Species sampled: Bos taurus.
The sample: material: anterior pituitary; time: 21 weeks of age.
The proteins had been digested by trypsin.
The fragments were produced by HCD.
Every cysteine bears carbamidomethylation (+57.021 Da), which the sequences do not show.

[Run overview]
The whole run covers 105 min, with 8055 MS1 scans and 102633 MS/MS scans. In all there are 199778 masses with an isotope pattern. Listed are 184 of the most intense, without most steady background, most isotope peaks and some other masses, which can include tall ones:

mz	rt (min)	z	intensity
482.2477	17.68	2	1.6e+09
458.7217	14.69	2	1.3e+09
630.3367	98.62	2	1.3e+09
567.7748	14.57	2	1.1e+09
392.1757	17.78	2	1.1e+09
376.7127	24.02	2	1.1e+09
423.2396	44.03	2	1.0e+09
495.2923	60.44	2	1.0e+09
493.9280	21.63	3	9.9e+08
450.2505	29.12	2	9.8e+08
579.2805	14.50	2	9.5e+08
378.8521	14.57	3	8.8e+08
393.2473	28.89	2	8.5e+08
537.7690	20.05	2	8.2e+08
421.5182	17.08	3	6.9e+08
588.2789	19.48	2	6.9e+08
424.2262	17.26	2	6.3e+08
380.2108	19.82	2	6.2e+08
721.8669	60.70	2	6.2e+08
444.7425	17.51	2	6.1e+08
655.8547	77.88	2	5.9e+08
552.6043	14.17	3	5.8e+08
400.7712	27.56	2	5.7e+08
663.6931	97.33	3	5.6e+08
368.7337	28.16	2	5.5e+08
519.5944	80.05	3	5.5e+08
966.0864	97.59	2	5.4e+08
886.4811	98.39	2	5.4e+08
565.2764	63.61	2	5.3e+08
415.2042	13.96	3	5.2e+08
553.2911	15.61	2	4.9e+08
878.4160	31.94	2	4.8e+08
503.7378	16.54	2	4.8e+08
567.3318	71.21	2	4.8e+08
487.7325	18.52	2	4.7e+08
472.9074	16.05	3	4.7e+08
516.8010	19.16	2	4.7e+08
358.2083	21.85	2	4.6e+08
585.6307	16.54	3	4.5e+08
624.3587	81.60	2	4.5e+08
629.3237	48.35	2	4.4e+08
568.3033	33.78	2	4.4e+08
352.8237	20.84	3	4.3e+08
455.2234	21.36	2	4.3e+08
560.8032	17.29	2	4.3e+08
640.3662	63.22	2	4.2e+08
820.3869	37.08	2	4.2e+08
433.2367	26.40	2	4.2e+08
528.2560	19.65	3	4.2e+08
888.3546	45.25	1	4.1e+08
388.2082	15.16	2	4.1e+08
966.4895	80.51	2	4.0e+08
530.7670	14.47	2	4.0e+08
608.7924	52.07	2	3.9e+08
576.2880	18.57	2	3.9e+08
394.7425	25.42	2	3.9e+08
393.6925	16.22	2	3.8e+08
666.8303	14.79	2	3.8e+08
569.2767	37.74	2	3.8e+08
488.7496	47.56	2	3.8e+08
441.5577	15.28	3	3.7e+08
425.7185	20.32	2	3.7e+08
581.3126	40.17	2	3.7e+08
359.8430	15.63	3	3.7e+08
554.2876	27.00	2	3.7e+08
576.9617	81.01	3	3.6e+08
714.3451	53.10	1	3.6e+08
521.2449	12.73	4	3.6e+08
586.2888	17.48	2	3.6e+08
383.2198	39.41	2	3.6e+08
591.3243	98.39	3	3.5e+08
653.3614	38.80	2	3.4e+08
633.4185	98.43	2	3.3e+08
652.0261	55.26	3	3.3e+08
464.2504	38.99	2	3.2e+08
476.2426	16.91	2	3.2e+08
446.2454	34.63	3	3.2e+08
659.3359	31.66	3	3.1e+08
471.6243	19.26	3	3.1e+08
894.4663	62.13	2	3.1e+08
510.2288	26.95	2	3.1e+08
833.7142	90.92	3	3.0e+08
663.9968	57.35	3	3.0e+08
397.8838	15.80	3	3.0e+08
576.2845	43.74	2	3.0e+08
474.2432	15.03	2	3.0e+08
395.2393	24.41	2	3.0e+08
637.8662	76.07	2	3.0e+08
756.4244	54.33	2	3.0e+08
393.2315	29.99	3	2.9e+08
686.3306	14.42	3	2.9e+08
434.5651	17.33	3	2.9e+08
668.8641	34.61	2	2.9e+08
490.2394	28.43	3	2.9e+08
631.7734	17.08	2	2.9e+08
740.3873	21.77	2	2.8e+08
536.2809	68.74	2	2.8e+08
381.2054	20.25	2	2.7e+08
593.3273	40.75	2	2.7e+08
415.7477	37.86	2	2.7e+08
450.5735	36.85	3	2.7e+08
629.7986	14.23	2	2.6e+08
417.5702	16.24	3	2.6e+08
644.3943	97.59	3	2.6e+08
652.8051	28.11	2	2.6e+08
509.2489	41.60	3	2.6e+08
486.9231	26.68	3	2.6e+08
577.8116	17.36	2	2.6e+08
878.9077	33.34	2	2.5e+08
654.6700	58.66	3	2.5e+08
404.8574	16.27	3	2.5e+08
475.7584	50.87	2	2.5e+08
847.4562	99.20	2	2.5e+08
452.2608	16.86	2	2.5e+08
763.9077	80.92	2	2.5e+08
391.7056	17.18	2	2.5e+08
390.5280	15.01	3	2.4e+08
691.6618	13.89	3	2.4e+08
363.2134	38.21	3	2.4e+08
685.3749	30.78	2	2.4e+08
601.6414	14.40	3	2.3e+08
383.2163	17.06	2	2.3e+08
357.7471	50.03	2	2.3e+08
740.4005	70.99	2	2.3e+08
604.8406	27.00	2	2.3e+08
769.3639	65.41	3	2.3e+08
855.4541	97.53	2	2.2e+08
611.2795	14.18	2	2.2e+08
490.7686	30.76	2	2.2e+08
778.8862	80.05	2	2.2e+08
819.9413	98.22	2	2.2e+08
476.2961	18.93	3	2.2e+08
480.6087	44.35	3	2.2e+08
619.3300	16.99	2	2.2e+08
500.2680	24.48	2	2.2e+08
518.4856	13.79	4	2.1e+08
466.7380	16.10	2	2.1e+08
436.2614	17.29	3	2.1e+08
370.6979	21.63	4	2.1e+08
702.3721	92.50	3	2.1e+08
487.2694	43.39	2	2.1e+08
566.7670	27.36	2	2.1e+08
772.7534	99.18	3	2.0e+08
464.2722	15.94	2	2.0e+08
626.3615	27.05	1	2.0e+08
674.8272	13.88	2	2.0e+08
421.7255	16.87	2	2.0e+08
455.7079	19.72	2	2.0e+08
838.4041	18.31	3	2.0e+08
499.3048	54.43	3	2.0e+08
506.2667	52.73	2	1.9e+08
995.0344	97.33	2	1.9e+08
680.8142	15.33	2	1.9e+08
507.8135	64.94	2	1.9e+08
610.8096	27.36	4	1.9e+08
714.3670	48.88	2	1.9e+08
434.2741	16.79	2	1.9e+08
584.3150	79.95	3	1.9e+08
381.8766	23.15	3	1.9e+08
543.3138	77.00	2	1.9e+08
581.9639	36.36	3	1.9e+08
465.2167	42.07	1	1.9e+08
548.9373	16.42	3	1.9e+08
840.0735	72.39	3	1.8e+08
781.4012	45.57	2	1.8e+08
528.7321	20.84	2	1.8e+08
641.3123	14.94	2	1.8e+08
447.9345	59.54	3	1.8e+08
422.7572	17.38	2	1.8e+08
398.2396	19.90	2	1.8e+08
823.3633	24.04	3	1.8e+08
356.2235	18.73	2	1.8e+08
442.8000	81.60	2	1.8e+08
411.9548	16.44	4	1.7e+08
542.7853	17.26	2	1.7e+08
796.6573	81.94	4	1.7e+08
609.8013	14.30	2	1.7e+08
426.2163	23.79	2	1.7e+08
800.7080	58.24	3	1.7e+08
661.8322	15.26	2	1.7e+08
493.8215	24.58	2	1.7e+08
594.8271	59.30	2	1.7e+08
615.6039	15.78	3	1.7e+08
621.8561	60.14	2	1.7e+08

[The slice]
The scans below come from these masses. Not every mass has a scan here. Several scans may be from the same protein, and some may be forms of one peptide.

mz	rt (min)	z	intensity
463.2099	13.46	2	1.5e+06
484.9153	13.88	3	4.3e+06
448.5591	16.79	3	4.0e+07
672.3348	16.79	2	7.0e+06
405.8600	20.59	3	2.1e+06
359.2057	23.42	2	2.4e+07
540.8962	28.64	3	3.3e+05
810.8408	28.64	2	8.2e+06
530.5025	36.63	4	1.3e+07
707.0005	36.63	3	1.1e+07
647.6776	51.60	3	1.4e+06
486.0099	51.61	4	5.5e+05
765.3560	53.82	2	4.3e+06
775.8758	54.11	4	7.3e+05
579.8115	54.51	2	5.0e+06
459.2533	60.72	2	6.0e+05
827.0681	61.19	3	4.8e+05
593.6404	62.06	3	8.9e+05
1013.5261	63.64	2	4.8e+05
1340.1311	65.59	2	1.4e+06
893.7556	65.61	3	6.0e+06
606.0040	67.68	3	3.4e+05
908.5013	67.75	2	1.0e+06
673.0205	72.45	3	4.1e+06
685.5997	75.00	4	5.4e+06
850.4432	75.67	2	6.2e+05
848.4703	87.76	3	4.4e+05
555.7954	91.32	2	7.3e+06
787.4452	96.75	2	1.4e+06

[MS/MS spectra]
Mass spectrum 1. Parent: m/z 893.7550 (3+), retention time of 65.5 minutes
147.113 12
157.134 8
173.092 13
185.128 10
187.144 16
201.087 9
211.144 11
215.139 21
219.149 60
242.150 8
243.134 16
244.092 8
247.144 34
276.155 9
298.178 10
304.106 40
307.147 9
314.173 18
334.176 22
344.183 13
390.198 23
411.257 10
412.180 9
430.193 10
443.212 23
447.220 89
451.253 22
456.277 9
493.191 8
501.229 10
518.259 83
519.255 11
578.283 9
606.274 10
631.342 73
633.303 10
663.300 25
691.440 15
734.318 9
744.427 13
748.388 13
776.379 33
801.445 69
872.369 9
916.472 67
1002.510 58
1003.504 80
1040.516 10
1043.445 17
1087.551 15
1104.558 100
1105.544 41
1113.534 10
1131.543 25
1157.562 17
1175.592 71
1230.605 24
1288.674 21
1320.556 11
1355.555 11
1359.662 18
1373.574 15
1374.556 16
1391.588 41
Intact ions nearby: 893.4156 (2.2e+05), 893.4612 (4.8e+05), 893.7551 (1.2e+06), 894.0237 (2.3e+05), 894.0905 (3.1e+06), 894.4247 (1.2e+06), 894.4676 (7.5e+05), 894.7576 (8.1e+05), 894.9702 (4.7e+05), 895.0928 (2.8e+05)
Ions assigned:
y1 +K: 147.113
y2 +E: 276.155
y3 +N: 390.198
y4 +G: 447.220
y5 +A: 518.259
y6 +L: 631.342
y7 +L: 744.427
y8 +G: 801.445
y9 +D: 916.472
y10 +S: 1003.504
y11 +T: 1104.558
y12 +A: 1175.592
y13 +L: 1288.674
b2 +FV: 247.144
b3 +S: 334.176
b12: 1043.445
b15 +YGG: 1320.556
b16 +A: 1391.588
y4-NH3: 430.193
y5-NH3: 501.229
b16-H2O: 1373.574
a2: 219.149
int AL-CO: 157.134
int AT: 173.092
int AL: 185.128
int GAL: 242.150
int NE: 244.092
Best hit: FVSSSSGGYGGGYGGALATSDGLLAGNEK (99%)
From: Keratin, type I cytoskeletal 19 (KRT19, P08728) (or a close relative)

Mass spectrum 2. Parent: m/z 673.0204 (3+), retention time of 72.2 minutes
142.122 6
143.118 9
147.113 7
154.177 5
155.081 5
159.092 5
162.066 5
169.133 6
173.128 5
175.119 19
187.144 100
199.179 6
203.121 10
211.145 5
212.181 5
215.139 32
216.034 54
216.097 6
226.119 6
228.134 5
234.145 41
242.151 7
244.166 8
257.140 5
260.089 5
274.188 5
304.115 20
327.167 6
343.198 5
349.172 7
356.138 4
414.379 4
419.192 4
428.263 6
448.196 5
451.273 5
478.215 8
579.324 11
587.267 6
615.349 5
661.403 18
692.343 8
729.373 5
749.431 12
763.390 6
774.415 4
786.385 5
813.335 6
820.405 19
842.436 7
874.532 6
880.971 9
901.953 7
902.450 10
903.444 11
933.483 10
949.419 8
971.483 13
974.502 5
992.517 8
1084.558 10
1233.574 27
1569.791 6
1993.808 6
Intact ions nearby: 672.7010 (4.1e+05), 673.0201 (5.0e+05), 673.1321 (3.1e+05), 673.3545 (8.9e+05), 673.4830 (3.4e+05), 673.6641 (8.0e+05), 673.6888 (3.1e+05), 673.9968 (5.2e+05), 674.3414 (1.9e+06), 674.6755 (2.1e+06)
Ions assigned:
y1 +K: 147.113
y2 +S: 234.145
y3 +N(+0.98): 349.172
y4 +E: 478.215
y6 +TI: 692.343
y7 +A: 763.390
y8 +G: 820.405
y9 +L: 933.483
y16++: 901.953
b2 +TI: 215.139
b8: 971.483
b9 +I: 1084.558
a2: 187.144
int LGA: 242.151
int LGAT: 343.198
y16++ isotope: 902.450
Best hit: TIEDLRDQILGATIEN(+0.98)SK (99%)
From: Keratin, type I cytoskeletal 19 (KRT19, P08728) (or a close relative)

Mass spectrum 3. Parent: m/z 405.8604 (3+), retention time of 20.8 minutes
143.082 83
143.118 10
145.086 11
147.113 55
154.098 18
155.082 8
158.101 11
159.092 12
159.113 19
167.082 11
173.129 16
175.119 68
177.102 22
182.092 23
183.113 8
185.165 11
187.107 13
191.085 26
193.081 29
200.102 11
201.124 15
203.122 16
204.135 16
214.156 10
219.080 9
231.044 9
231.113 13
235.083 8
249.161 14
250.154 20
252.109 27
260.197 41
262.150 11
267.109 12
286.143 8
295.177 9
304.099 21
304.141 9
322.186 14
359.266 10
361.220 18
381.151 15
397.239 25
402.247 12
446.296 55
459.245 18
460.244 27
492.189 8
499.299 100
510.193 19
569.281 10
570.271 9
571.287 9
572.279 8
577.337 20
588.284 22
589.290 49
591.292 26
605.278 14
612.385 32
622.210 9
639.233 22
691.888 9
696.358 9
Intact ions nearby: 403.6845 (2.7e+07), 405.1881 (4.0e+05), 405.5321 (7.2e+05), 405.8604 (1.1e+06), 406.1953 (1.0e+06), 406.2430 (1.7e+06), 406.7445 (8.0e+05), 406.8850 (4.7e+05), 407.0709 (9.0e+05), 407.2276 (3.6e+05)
Ions assigned:
y1 +K: 147.113
y2 +L: 260.197
y3 +V: 359.266
y4 +S: 446.296
y5 +M: 577.337
b2 +NH: 252.109
b3 +E: 381.151
b4 +E: 510.193
b5 +E: 639.233
b2-NH3: 235.083
b5-NH3: 622.210
Best hit: NHEEEMSVLK (99%)
From: Keratin, type I cytoskeletal 19 (KRT19, P08728) (or a close relative)

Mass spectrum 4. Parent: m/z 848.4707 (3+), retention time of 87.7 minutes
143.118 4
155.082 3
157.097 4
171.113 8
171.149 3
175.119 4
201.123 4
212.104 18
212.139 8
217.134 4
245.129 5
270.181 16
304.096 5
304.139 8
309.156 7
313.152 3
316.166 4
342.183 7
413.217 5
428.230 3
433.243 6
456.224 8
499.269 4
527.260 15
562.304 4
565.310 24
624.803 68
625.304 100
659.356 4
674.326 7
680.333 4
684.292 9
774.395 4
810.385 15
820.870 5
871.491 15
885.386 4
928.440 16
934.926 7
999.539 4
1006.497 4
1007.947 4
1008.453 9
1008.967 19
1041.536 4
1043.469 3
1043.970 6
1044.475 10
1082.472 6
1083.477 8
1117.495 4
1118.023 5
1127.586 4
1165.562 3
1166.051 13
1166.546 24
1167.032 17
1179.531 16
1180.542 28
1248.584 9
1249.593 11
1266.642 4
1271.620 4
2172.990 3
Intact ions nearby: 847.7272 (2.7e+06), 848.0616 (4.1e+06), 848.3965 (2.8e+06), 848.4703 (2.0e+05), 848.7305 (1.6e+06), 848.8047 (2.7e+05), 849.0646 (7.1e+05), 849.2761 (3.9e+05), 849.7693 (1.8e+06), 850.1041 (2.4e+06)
Ions assigned:
y8: 871.491
y19++: 999.539
b2 +GI: 171.113
b3 +V: 270.181
b4 +Y: 433.243
a2: 143.118
Best hit: GIVYIFNGRPTGLNAVPSQILEGK (60%)
From: Integrin alpha-V (ITGAV, P80746), if the peptide is right
Probably co-isolated: GGPPFAFVEFEDPRDAEDAVYGR (3+, m/z 847.73): y1 175.119, b3 212.104, b4 309.156, b5 456.224, b6 527.260, y5 565.310, b7 674.326, y6 680.333

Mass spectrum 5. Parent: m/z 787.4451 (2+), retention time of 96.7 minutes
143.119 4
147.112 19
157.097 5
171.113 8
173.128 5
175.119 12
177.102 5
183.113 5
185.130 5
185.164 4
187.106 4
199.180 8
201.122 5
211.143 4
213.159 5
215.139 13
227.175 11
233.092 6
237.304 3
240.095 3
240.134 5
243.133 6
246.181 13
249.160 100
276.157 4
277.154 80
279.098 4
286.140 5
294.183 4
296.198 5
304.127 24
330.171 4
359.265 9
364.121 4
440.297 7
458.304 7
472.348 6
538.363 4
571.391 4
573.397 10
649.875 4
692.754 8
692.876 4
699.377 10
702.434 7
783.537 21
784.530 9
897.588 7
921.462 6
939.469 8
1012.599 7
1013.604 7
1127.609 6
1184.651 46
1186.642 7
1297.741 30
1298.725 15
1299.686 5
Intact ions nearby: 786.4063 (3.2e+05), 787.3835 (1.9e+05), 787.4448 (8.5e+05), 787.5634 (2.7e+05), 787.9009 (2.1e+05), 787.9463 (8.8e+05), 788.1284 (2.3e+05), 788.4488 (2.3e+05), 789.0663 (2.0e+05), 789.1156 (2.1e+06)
Ions assigned:
y1 +K: 147.112
y2 +V: 246.181
y3 +I: 359.265
y4 +L: 472.348
y5 +T: 573.397
y7 +PL: 783.537
y8 +N: 897.588
y9 +D: 1012.599
y10 +D: 1127.609
y11 +G: 1184.651
y12 +I: 1297.741
b2 +IY: 277.154
a2: 249.160
int IG-CO: 143.119
int IG: 171.113
int IV-CO: 185.164
int LI-CO: 199.180
int PL: 211.143
int IV: 213.159
int LT: 215.139
int LI: 227.175
int IGD: 286.140
int PLTLI: 538.363
y9 isotope: 1013.604
Best hit: IYIGDDNPLTLIVK (99%)
From: Integrin alpha-V (ITGAV, P80746)

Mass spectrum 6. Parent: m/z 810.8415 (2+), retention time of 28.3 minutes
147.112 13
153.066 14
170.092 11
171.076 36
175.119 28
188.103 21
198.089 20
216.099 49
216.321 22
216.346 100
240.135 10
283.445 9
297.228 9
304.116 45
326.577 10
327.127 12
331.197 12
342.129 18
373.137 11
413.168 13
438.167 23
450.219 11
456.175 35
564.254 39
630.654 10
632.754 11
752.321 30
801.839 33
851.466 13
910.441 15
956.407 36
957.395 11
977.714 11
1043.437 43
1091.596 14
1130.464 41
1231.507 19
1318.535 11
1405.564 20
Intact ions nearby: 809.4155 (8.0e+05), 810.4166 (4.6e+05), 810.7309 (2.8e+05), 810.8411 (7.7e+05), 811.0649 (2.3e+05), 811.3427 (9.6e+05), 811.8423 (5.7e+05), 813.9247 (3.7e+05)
Ions assigned:
y1 +R: 175.119
y4 +GSM: 450.219
y6 +GG: 564.254
y8 +GM: 752.321
y10 +FG: 956.407
y11 +S: 1043.437
y12 +S: 1130.464
y13 +T: 1231.507
y14 +S: 1318.535
y15 +S: 1405.564
b2 +QS: 216.099
b2-H2O: 198.089
b4-NH3: 373.137
a2: 188.103
prec-H2O++: 801.839
Best hit: QSSSTSSFGGMGGGSMR (99%)
From: Keratin, type I cytoskeletal 19 (KRT19, P08728) (or a close relative)

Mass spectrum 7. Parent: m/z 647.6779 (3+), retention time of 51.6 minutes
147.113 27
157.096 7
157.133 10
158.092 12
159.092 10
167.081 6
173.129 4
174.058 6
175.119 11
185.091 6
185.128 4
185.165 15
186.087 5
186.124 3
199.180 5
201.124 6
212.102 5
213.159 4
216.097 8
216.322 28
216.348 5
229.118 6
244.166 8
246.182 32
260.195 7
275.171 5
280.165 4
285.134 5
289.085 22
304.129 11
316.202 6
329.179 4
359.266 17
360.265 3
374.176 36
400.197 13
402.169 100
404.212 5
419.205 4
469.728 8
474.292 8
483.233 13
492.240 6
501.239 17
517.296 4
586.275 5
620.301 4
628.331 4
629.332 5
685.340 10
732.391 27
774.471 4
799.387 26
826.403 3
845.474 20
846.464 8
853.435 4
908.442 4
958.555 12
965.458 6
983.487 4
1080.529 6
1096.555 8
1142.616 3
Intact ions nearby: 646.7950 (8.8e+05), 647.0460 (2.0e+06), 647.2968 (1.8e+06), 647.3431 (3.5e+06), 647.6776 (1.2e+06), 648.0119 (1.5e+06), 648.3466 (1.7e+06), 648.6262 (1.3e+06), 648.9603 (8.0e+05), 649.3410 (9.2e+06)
Ions assigned:
y1 +K: 147.113
y2 +Q: 275.171
y3 +E: 404.212
y4 +L: 517.296
y6 +SQ: 732.391
y7 +I: 845.474
y8 +L: 958.555
b3++ +HRY: 229.118
b4 +E: 586.275
b5 +V: 685.340
b6 +N: 799.387
b6++: 400.197
b8++ +PS: 492.240
b9 +L: 1096.555
y5-NH3: 628.331
b8-H2O: 965.458
b8-H2O++: 483.233
Best hit: HRYEVNPSLISQLEQK (99%)
From: CTP synthase 2 (CTPS2, Q1RMS2)

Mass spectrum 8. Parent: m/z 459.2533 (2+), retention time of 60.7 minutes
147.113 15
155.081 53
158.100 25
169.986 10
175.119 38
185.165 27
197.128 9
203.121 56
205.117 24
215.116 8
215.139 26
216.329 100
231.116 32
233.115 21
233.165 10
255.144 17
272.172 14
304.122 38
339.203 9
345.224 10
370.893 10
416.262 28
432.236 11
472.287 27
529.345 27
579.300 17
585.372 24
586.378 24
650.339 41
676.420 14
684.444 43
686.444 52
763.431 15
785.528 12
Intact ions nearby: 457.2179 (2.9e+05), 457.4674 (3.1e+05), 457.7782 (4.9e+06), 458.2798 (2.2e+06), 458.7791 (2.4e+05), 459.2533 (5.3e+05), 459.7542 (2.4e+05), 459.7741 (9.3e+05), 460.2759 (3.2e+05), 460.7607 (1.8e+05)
Ions assigned:
y1 +R: 175.119
y3 +WA: 432.236
y4 +F: 579.300
y5 +A: 650.339
y6 +I: 763.431
b2 +GP: 155.081
b4 +IA: 339.203
Best hit: GPIAFWAR (99%)
From: MAGE family member D2 (MAGED2, Q17QL4)

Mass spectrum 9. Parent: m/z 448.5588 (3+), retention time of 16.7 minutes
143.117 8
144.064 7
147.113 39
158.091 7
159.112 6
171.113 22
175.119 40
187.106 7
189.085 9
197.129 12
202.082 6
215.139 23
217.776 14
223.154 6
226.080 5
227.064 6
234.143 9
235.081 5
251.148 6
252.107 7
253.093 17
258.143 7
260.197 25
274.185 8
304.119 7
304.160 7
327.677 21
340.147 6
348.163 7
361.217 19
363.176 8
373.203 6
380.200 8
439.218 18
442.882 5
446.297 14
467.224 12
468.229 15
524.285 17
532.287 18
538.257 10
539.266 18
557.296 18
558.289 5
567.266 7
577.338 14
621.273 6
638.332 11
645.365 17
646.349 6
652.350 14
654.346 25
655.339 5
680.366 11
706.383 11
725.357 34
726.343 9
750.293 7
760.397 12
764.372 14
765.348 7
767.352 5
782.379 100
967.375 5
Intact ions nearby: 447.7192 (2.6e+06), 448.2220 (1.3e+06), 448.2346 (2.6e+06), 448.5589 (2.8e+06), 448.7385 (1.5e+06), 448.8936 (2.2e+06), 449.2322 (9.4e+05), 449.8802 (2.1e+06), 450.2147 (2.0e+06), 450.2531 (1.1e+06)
Compared with scan 3, the neutral mass is about 128.10 Da heavier. The peaks in common include scan 3's y1, y2, y4 and y5. Shifted by that mass: that scan's b2 to 380.200 (b3 here).
Ions assigned:
y1 +K: 147.113
y2 +L: 260.197
y4 +SV: 446.297
y5 +M: 577.338
y6 +E: 706.383
b3 +KNH: 380.200
y4-NH3++: 215.139
b3-NH3: 363.176
prec-NH3+++: 442.882
Best hit: KNHEEEMSVLK (99%)
From: Keratin, type I cytoskeletal 19 (KRT19, P08728) (or a close relative)
Probably co-isolated: IGSNYSVR (2+, m/z 448.23): b2 171.113, y1 175.119, b3 258.143, y2 274.185, y3 361.217, y4 524.285, y6 725.357, y7 782.379

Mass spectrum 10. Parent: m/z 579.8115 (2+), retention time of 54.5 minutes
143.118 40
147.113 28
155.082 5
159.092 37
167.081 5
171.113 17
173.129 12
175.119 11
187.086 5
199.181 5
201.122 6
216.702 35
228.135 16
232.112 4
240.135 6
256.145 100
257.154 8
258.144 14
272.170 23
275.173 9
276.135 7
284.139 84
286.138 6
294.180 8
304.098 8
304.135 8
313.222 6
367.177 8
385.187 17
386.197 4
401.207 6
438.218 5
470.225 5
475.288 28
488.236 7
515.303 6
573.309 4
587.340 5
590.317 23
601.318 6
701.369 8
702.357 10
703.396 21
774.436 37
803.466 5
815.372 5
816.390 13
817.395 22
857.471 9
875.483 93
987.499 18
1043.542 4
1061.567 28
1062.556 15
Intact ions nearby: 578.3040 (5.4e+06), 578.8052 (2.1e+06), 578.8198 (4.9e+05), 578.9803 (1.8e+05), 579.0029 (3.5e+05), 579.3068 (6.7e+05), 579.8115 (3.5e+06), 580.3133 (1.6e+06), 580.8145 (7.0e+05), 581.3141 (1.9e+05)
Ions assigned:
y1 +K: 147.113
y2 +Q: 275.173
y4 +SL: 475.288
y5 +D: 590.317
y6 +L: 703.396
y7 +A: 774.436
y8 +T: 875.483
y9 +W: 1061.567
b2 +PW: 284.139
b3 +T: 385.187
y2-NH3: 258.144
y8-H2O: 857.471
b3-H2O: 367.177
b4-H2O: 438.218
a2: 256.145
int SL-CO: 173.129
int SL: 201.122
imm(W): 159.092
Best hit: PWTALDSLQK (99%)
From: Dynein light intermediate chain (DYNC1LI1, Q2KII9)

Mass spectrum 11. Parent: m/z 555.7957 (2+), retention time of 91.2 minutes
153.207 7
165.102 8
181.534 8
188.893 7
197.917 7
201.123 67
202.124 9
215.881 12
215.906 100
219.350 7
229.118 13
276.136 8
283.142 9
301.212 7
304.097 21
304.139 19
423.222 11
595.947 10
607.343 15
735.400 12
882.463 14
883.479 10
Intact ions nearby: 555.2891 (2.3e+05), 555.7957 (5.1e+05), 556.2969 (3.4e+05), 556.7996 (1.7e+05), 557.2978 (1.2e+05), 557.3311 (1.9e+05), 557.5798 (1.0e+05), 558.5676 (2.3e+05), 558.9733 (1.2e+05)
Ions assigned:
y3 +FEK: 423.222
y5 +AI: 607.343
y6 +Q: 735.400
y7 +F: 882.463
b2 +DI: 229.118
a2: 201.123
a2 isotope: 202.124
Best hit: DIFQAIFEK (99%)
From: Isocitrate dehydrogenase [NADP], mitochondrial (IDH2, Q04467)

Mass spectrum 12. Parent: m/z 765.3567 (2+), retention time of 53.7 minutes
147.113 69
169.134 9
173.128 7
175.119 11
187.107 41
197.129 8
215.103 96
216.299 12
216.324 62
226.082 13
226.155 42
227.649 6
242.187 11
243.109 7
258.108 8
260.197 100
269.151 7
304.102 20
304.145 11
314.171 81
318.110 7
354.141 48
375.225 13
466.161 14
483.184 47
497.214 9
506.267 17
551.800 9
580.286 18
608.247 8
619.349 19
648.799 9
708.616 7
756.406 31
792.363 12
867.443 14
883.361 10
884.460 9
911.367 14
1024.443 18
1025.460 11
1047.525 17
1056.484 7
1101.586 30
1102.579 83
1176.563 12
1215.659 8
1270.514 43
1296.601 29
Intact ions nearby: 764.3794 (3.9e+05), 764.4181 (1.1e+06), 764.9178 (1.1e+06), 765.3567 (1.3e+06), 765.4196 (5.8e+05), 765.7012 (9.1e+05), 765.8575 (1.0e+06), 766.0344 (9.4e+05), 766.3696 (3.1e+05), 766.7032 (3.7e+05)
Ions assigned:
y1 +K: 147.113
y2 +I: 260.197
y3 +D: 375.225
y4 +M: 506.267
y5 +L: 619.349
y6 +H: 756.406
y7 +Q: 884.460
y8 +Y: 1047.525
y9 +E: 1176.563
b2 +(-17.03)-QN: 226.082
b3 +Q: 354.141
b4 +E: 483.184
b7 +YQH: 911.367
b8 +L: 1024.443
b10 +MD: 1270.514
y2-H2O: 242.187
y7-NH3: 867.443
b4-NH3: 466.161
int NQ: 243.109
int QE: 258.108
int HLMD: 497.214
Best hit: (-17.03)-QNQEYQHLMDIK (99%)
From: Keratin, type I cytoskeletal 19 (KRT19, P08728) (or a close relative)

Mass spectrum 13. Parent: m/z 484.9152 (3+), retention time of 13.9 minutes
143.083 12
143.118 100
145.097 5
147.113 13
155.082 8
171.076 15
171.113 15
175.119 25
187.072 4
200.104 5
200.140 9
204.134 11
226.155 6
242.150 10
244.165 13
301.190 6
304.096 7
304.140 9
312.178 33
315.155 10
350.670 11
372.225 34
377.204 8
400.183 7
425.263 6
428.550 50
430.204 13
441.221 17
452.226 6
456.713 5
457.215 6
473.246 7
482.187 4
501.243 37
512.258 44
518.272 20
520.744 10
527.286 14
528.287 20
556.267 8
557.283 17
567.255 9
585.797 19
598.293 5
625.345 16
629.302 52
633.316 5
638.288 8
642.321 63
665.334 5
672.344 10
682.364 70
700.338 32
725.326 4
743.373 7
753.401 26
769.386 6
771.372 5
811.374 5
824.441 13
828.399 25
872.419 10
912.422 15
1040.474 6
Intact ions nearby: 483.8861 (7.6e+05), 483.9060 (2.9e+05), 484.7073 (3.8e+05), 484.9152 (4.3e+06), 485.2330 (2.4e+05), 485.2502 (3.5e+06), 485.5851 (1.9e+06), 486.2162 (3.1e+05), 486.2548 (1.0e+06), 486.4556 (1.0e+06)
Ions assigned:
y1 +R: 175.119
y2 +H: 312.178
y3 +E: 441.221
y4 +A: 512.258
y5 +L: 625.345
y6 +G: 682.364
y7 +A: 753.401
y7++: 377.204
y8 +A: 824.441
b4: 430.204
b5 +A: 501.243
b6 +Q: 629.302
b6++: 315.155
b7 +A: 700.338
b7++: 350.670
b8 +A: 771.372
b9 +G: 828.399
y6-NH3: 665.334
b9-NH3: 811.374
a5: 473.246
a7: 672.344
int AA: 143.083
int GL-CO: 143.118
int GL: 171.113
int EG: 187.072
int AQ: 200.104
int AGL: 242.150
Best hit: RSEGAQAAGLAEHR (99%)
From: Paternally-expressed gene 3 protein (PEG3, Q6H236)

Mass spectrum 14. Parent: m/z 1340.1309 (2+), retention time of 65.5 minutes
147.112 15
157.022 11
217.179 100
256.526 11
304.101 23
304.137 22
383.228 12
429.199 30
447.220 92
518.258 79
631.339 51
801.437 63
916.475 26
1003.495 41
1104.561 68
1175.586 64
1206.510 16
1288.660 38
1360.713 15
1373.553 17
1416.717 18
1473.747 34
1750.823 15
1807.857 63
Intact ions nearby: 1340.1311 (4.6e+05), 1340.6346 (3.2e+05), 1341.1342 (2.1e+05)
Same neutral mass as scan 1, in a different charge state and at about the same time. Recurring here: scan 1's y5, y6, y8, y9, y10, y11, y12 and y13.
Ions assigned:
y1 +K: 147.112
y4 +GNE: 447.220
y5 +A: 518.258
y6 +L: 631.339
y8 +GL: 801.437
y9 +D: 916.475
y10 +S: 1003.495
y11 +T: 1104.561
y12 +A: 1175.586
y13 +L: 1288.660
y15 +GA: 1416.717
y16 +G: 1473.747
y20: 1807.857
b13: 1206.510
b16-H2O: 1373.553
Best hit: FVSSSSGGYGGGYGGALATSDGLLAGNEK (90%)
From: Keratin, type I cytoskeletal 19 (KRT19, P08728) (or a close relative)

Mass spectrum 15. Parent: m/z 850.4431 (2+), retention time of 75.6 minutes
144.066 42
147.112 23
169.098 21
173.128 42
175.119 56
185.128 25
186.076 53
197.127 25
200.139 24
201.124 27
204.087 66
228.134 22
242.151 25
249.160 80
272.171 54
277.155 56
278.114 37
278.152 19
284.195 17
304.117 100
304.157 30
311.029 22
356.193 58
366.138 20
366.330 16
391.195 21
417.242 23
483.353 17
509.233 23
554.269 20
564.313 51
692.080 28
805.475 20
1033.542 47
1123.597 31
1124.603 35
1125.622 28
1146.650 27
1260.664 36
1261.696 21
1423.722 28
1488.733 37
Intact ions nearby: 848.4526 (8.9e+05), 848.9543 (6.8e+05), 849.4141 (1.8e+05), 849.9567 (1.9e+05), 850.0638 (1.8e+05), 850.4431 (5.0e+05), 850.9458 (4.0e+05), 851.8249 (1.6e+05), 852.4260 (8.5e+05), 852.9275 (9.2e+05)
Ions assigned:
y1 +R: 175.119
y2 +E: 304.157
y3 +I: 417.242
y4 +F: 564.313
y8: 1033.542
y10 +NL: 1260.664
y11 +Y: 1423.722
b2 +YL: 277.155
b4 +YN: 554.269
a2: 249.160
int NQI: 356.193
int LYN: 391.195
Best hit: YLYNLNNQIFIER (99%)
From: WASH complex subunit 4 (WASHC4, A0A3Q1MJ20)

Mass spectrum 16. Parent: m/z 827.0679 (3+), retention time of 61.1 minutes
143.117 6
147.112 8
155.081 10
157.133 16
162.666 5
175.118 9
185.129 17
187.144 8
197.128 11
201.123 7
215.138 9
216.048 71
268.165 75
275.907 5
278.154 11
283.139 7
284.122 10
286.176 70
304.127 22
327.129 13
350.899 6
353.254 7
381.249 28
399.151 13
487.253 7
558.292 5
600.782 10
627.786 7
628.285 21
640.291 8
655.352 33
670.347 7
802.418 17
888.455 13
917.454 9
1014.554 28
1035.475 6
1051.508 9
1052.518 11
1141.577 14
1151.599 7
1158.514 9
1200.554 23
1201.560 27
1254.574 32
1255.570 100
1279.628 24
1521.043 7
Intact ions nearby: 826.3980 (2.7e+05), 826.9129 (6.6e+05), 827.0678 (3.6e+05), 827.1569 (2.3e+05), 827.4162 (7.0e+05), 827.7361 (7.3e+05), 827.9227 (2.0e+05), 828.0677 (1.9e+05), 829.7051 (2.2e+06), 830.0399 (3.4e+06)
Ions assigned:
y1 +R: 175.118
y4 +SPQ: 487.253
y5 +A: 558.292
y6 +P: 655.352
y7 +F: 802.418
y8 +D: 917.454
y11 +PGE: 1200.554
y11++: 600.782
b7: 888.455
b8 +Y: 1051.508
b10 +VE: 1279.628
b8 isotope: 1052.518
y11 isotope: 1201.560
Best hit: LVRDFQEYVEPGEDFPASPQR (90%)
From: Dynein light intermediate chain (DYNC1LI1, Q2KII9)

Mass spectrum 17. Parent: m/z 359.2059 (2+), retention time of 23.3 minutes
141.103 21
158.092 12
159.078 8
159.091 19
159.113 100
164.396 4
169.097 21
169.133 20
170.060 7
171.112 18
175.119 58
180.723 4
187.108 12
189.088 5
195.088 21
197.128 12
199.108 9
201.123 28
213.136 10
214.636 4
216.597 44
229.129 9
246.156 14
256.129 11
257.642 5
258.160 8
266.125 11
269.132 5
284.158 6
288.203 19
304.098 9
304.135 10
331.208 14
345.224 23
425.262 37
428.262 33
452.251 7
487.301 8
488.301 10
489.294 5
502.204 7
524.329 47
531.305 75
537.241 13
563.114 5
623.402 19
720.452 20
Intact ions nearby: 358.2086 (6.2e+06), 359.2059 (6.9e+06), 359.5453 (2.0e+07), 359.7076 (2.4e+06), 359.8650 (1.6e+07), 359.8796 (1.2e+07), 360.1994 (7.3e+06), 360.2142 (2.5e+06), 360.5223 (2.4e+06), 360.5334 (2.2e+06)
Ions assigned: none
Best hit: no confident match

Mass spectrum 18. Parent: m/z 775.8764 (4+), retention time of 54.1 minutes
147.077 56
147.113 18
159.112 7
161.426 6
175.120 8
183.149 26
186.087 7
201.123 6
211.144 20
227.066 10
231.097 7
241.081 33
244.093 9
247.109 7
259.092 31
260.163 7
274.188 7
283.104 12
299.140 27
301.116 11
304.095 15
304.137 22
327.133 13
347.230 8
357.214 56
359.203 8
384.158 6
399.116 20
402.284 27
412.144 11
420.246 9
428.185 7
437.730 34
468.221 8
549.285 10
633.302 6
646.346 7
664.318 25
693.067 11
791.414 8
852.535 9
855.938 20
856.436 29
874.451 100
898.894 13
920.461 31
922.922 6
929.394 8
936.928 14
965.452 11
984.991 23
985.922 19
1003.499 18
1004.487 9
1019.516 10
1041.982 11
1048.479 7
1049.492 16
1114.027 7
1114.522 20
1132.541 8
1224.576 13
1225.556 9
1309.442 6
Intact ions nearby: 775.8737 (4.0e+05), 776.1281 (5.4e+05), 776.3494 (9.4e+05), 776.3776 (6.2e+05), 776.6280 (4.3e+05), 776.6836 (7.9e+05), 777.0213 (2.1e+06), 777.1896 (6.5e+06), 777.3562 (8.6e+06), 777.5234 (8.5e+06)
Ions assigned:
y1 +K: 147.113
y4 +SSV: 420.246
y5 +E: 549.285
y6 +D: 664.318
y8 +PL: 874.451
y8++: 437.730
y9 +E: 1003.499
y10 +E: 1132.541
b7: 852.535
b13++: 791.414
b14++ +E: 855.938
b15++ +E: 920.461
b16++ +E: 984.991
b17++ +E: 1049.492
b18++ +E: 1114.027
y8-H2O: 856.436
y10-H2O: 1114.522
Best hit: RLLQIIDREGEEEEEEEEPLDESSVK (90%)
From: Beta-catenin-like protein 1 (CTNNBL1, O62703)

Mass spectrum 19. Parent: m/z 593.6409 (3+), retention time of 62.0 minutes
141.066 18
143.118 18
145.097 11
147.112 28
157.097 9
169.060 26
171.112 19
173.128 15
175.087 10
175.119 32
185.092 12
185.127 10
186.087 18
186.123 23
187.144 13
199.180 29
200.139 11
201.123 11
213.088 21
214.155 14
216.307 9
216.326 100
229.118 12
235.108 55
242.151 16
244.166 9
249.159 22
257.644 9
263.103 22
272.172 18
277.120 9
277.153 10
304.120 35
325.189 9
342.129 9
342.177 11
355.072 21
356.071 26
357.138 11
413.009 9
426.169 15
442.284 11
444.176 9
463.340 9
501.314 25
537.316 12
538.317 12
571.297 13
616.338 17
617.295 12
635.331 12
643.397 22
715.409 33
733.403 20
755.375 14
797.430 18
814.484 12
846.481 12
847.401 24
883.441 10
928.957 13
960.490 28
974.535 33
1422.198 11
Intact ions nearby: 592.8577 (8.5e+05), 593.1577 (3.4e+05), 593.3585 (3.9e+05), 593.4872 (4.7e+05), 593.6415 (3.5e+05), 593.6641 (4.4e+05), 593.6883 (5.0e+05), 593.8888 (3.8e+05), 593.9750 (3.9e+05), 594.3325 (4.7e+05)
Ions assigned:
y1 +K: 147.112
y2 +P: 244.166
y4 +TR: 501.314
y5 +D: 616.338
y6 +V: 715.409
y7 +V: 814.484
y14++: 797.430
b2 +AN: 186.087
y4-H2O++: 242.151
b2-NH3: 169.060
Best hit: ANPGSDFLYVVDTRPK (90%)
From: Myotubularin related protein 7 (MTMR7, A0A3Q1MPN0)

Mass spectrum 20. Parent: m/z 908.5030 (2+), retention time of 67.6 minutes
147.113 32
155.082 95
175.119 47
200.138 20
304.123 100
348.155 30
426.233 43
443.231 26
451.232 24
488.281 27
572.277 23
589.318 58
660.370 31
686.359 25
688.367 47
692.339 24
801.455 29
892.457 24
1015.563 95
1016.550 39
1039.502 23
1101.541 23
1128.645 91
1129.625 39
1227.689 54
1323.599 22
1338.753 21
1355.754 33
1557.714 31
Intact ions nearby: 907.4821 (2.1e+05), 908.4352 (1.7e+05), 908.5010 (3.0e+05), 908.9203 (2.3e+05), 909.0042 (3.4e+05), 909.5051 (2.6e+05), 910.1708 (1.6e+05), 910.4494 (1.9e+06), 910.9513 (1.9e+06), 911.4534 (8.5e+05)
Ions assigned:
y1 +K: 147.113
y5: 488.281
y11: 1015.563
y12 +I: 1128.645
y14 +QV: 1355.754
b3 +YPS: 348.155
b6 +IQV: 688.367
b7 +I: 801.455
b12: 1227.689
y2-H2O: 200.138
y14-NH3: 1338.753
b4-H2O: 443.231
b5-NH3: 572.277
a6: 660.370
int PSIQ: 426.233
Best hit: YPSIQVIGGNVVTAAQAK (90%)
From: Inosine-5'-monophosphate dehydrogenase 2 (IMPDH2, Q3SWY3)

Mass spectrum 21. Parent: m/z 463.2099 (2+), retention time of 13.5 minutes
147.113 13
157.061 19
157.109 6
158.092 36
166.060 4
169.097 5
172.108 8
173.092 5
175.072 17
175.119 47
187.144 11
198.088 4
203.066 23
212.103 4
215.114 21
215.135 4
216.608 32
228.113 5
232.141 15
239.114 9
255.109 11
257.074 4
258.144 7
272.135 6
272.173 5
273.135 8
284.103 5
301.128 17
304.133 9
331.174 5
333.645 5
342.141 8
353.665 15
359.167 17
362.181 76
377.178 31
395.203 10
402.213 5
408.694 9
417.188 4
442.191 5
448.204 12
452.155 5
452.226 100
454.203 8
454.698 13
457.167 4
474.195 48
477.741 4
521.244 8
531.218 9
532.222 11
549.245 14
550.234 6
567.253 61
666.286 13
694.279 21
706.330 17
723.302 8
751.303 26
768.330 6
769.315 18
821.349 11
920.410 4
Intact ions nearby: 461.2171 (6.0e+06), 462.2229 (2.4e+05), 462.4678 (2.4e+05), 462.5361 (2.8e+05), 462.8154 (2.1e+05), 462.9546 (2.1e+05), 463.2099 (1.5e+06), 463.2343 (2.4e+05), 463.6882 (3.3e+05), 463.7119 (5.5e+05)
Ions assigned:
y1 +R: 175.119
y2 +G: 232.141
y3 +Y: 395.203
y4 +G: 452.226
y5 +D: 567.253
y6++ +R: 362.181
b2 +SD: 203.066
b3 +R: 359.167
b4 +D: 474.195
b5 +G: 531.218
b6 +Y: 694.279
b7 +G: 751.303
y1-H2O: 157.109
y1-NH3: 158.092
y2-NH3: 215.114
y5-H2O: 549.245
y6-NH3: 706.330
y6-NH3++: 353.665
y7-NH3: 821.349
b3-NH3: 342.141
b4-NH3: 457.167
a2: 175.072
a3: 331.174
a6: 666.286
a7: 723.302
prec-H2O++: 454.203
prec-NH3++: 454.698
int DR: 272.135
Best hit: SDRDGYGR (99%)
From: RNA binding motif protein X-linked (RBMX, D3JUI8)

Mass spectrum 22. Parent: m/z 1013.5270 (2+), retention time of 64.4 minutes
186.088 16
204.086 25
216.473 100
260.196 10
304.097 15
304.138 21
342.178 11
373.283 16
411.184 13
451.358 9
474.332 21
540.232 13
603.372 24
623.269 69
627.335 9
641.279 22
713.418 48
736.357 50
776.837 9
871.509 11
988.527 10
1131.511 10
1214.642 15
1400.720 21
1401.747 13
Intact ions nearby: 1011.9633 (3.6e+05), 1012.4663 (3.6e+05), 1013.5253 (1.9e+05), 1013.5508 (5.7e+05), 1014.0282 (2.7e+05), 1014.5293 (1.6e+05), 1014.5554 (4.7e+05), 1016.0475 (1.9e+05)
Ions assigned:
y7: 713.418
y12: 1214.642
y14 +SV: 1400.720
b2 +GQ: 186.088
b4 +VG: 342.178
Best hit: GQVGGQVSVEVDSAPGIDLAK (90%)
From: Keratin, type I cytoskeletal 19 (KRT19, P08728) (or a close relative)

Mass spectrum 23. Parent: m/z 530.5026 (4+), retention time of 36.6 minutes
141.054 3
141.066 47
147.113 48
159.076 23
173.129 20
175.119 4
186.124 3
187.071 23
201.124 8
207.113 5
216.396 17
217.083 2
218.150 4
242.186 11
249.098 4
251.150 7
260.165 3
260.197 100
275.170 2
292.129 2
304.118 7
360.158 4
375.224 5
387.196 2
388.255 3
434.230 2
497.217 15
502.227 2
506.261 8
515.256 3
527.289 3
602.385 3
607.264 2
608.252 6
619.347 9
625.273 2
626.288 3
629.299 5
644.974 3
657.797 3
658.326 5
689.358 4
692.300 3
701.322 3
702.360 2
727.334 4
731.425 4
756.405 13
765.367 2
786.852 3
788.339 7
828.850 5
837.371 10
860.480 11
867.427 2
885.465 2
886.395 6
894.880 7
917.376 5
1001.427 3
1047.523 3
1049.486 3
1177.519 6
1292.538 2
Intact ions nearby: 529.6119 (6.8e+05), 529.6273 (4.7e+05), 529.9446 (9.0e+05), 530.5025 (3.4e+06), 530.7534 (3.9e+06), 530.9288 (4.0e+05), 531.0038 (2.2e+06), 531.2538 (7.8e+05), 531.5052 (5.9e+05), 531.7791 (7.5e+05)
Against scan 12, the neutral mass is about 589.28 Da heavier. Shared peaks include that scan's y1, y2, y3, y4, y5, y6 and y8.
Ions assigned:
y1 +K: 147.113
y2 +I: 260.197
y3 +D: 375.224
y4 +M: 506.261
y5 +L: 619.347
y6 +H: 756.405
y8 +YQ: 1047.523
y15+++: 644.974
b2 +AD: 187.071
b6: 701.322
y2-H2O: 242.186
y7-NH3: 867.427
y8-H2O++: 515.256
a2: 159.076
int DT: 217.083
int HL: 251.150
int YQ: 292.129
int LMD: 360.158
int TER: 387.196
int HLMD: 497.217
int DTER: 502.227
Best hit: ADTERQNQEYQHLMDIK (99%)
From: Keratin, type I cytoskeletal 19 (KRT19, P08728) (or a close relative)

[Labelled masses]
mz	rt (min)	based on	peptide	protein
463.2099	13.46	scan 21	SDRDGYGR	RBMX
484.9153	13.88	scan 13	RSEGAQAAGLAEHR	PEG3
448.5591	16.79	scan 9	KNHEEEMSVLK	KRT19 (or a close relative)
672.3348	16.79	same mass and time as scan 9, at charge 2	KNHEEEMSVLK	KRT19 (or a close relative)
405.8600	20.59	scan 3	NHEEEMSVLK	KRT19 (or a close relative)
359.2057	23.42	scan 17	unlabelled	-
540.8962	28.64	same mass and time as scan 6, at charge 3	QSSSTSSFGGMGGGSMR	KRT19 (or a close relative)
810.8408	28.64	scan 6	QSSSTSSFGGMGGGSMR	KRT19 (or a close relative)
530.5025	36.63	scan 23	ADTERQNQEYQHLMDIK	KRT19 (or a close relative)
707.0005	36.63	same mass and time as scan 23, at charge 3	ADTERQNQEYQHLMDIK	KRT19 (or a close relative)
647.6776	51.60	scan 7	HRYEVNPSLISQLEQK	CTPS2
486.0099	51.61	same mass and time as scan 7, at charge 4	HRYEVNPSLISQLEQK	CTPS2
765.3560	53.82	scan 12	(-17.03)-QNQEYQHLMDIK	KRT19 (or a close relative)
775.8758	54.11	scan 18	RLLQIIDREGEEEEEEEEPLDESSVK	CTNNBL1
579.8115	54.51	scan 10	PWTALDSLQK	DYNC1LI1
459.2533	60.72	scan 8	GPIAFWAR	MAGED2
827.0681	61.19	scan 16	LVRDFQEYVEPGEDFPASPQR	DYNC1LI1
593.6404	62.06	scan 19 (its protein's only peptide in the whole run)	ANPGSDFLYVVDTRPK	MTMR7 (rests on one peptide)
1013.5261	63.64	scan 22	GQVGGQVSVEVDSAPGIDLAK	KRT19 (or a close relative)
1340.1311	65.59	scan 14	FVSSSSGGYGGGYGGALATSDGLLAGNEK	KRT19 (or a close relative)
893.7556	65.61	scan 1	FVSSSSGGYGGGYGGALATSDGLLAGNEK	KRT19 (or a close relative)
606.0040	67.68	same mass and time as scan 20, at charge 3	YPSIQVIGGNVVTAAQAK	IMPDH2
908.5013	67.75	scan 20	YPSIQVIGGNVVTAAQAK	IMPDH2
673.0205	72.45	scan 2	TIEDLRDQILGATIEN(+0.98)SK	KRT19 (or a close relative)
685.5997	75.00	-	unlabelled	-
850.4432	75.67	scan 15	YLYNLNNQIFIER	WASHC4
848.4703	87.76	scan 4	GIVYIFNGRPTGLNAVPSQILEGK (uncertain)	ITGAV, if the peptide is right
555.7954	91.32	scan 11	DIFQAIFEK	IDH2
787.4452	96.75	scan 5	IYIGDDNPLTLIVK	ITGAV

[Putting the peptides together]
- Scans 1, 2, 3, 6, 9, 12, 14, 22 and 23: 8 peptides of Keratin, type I cytoskeletal 19 (KRT19, P08728). These scans cover residues 8-24, 52-80, 132-149, 215-246 and 353-369 of its 399 residues.
- Scans 10 and 16: 2 peptides of Dynein light intermediate chain (DYNC1LI1, Q2KII9). These scans cover residues 155-164 and 190-210 of its 524 residues.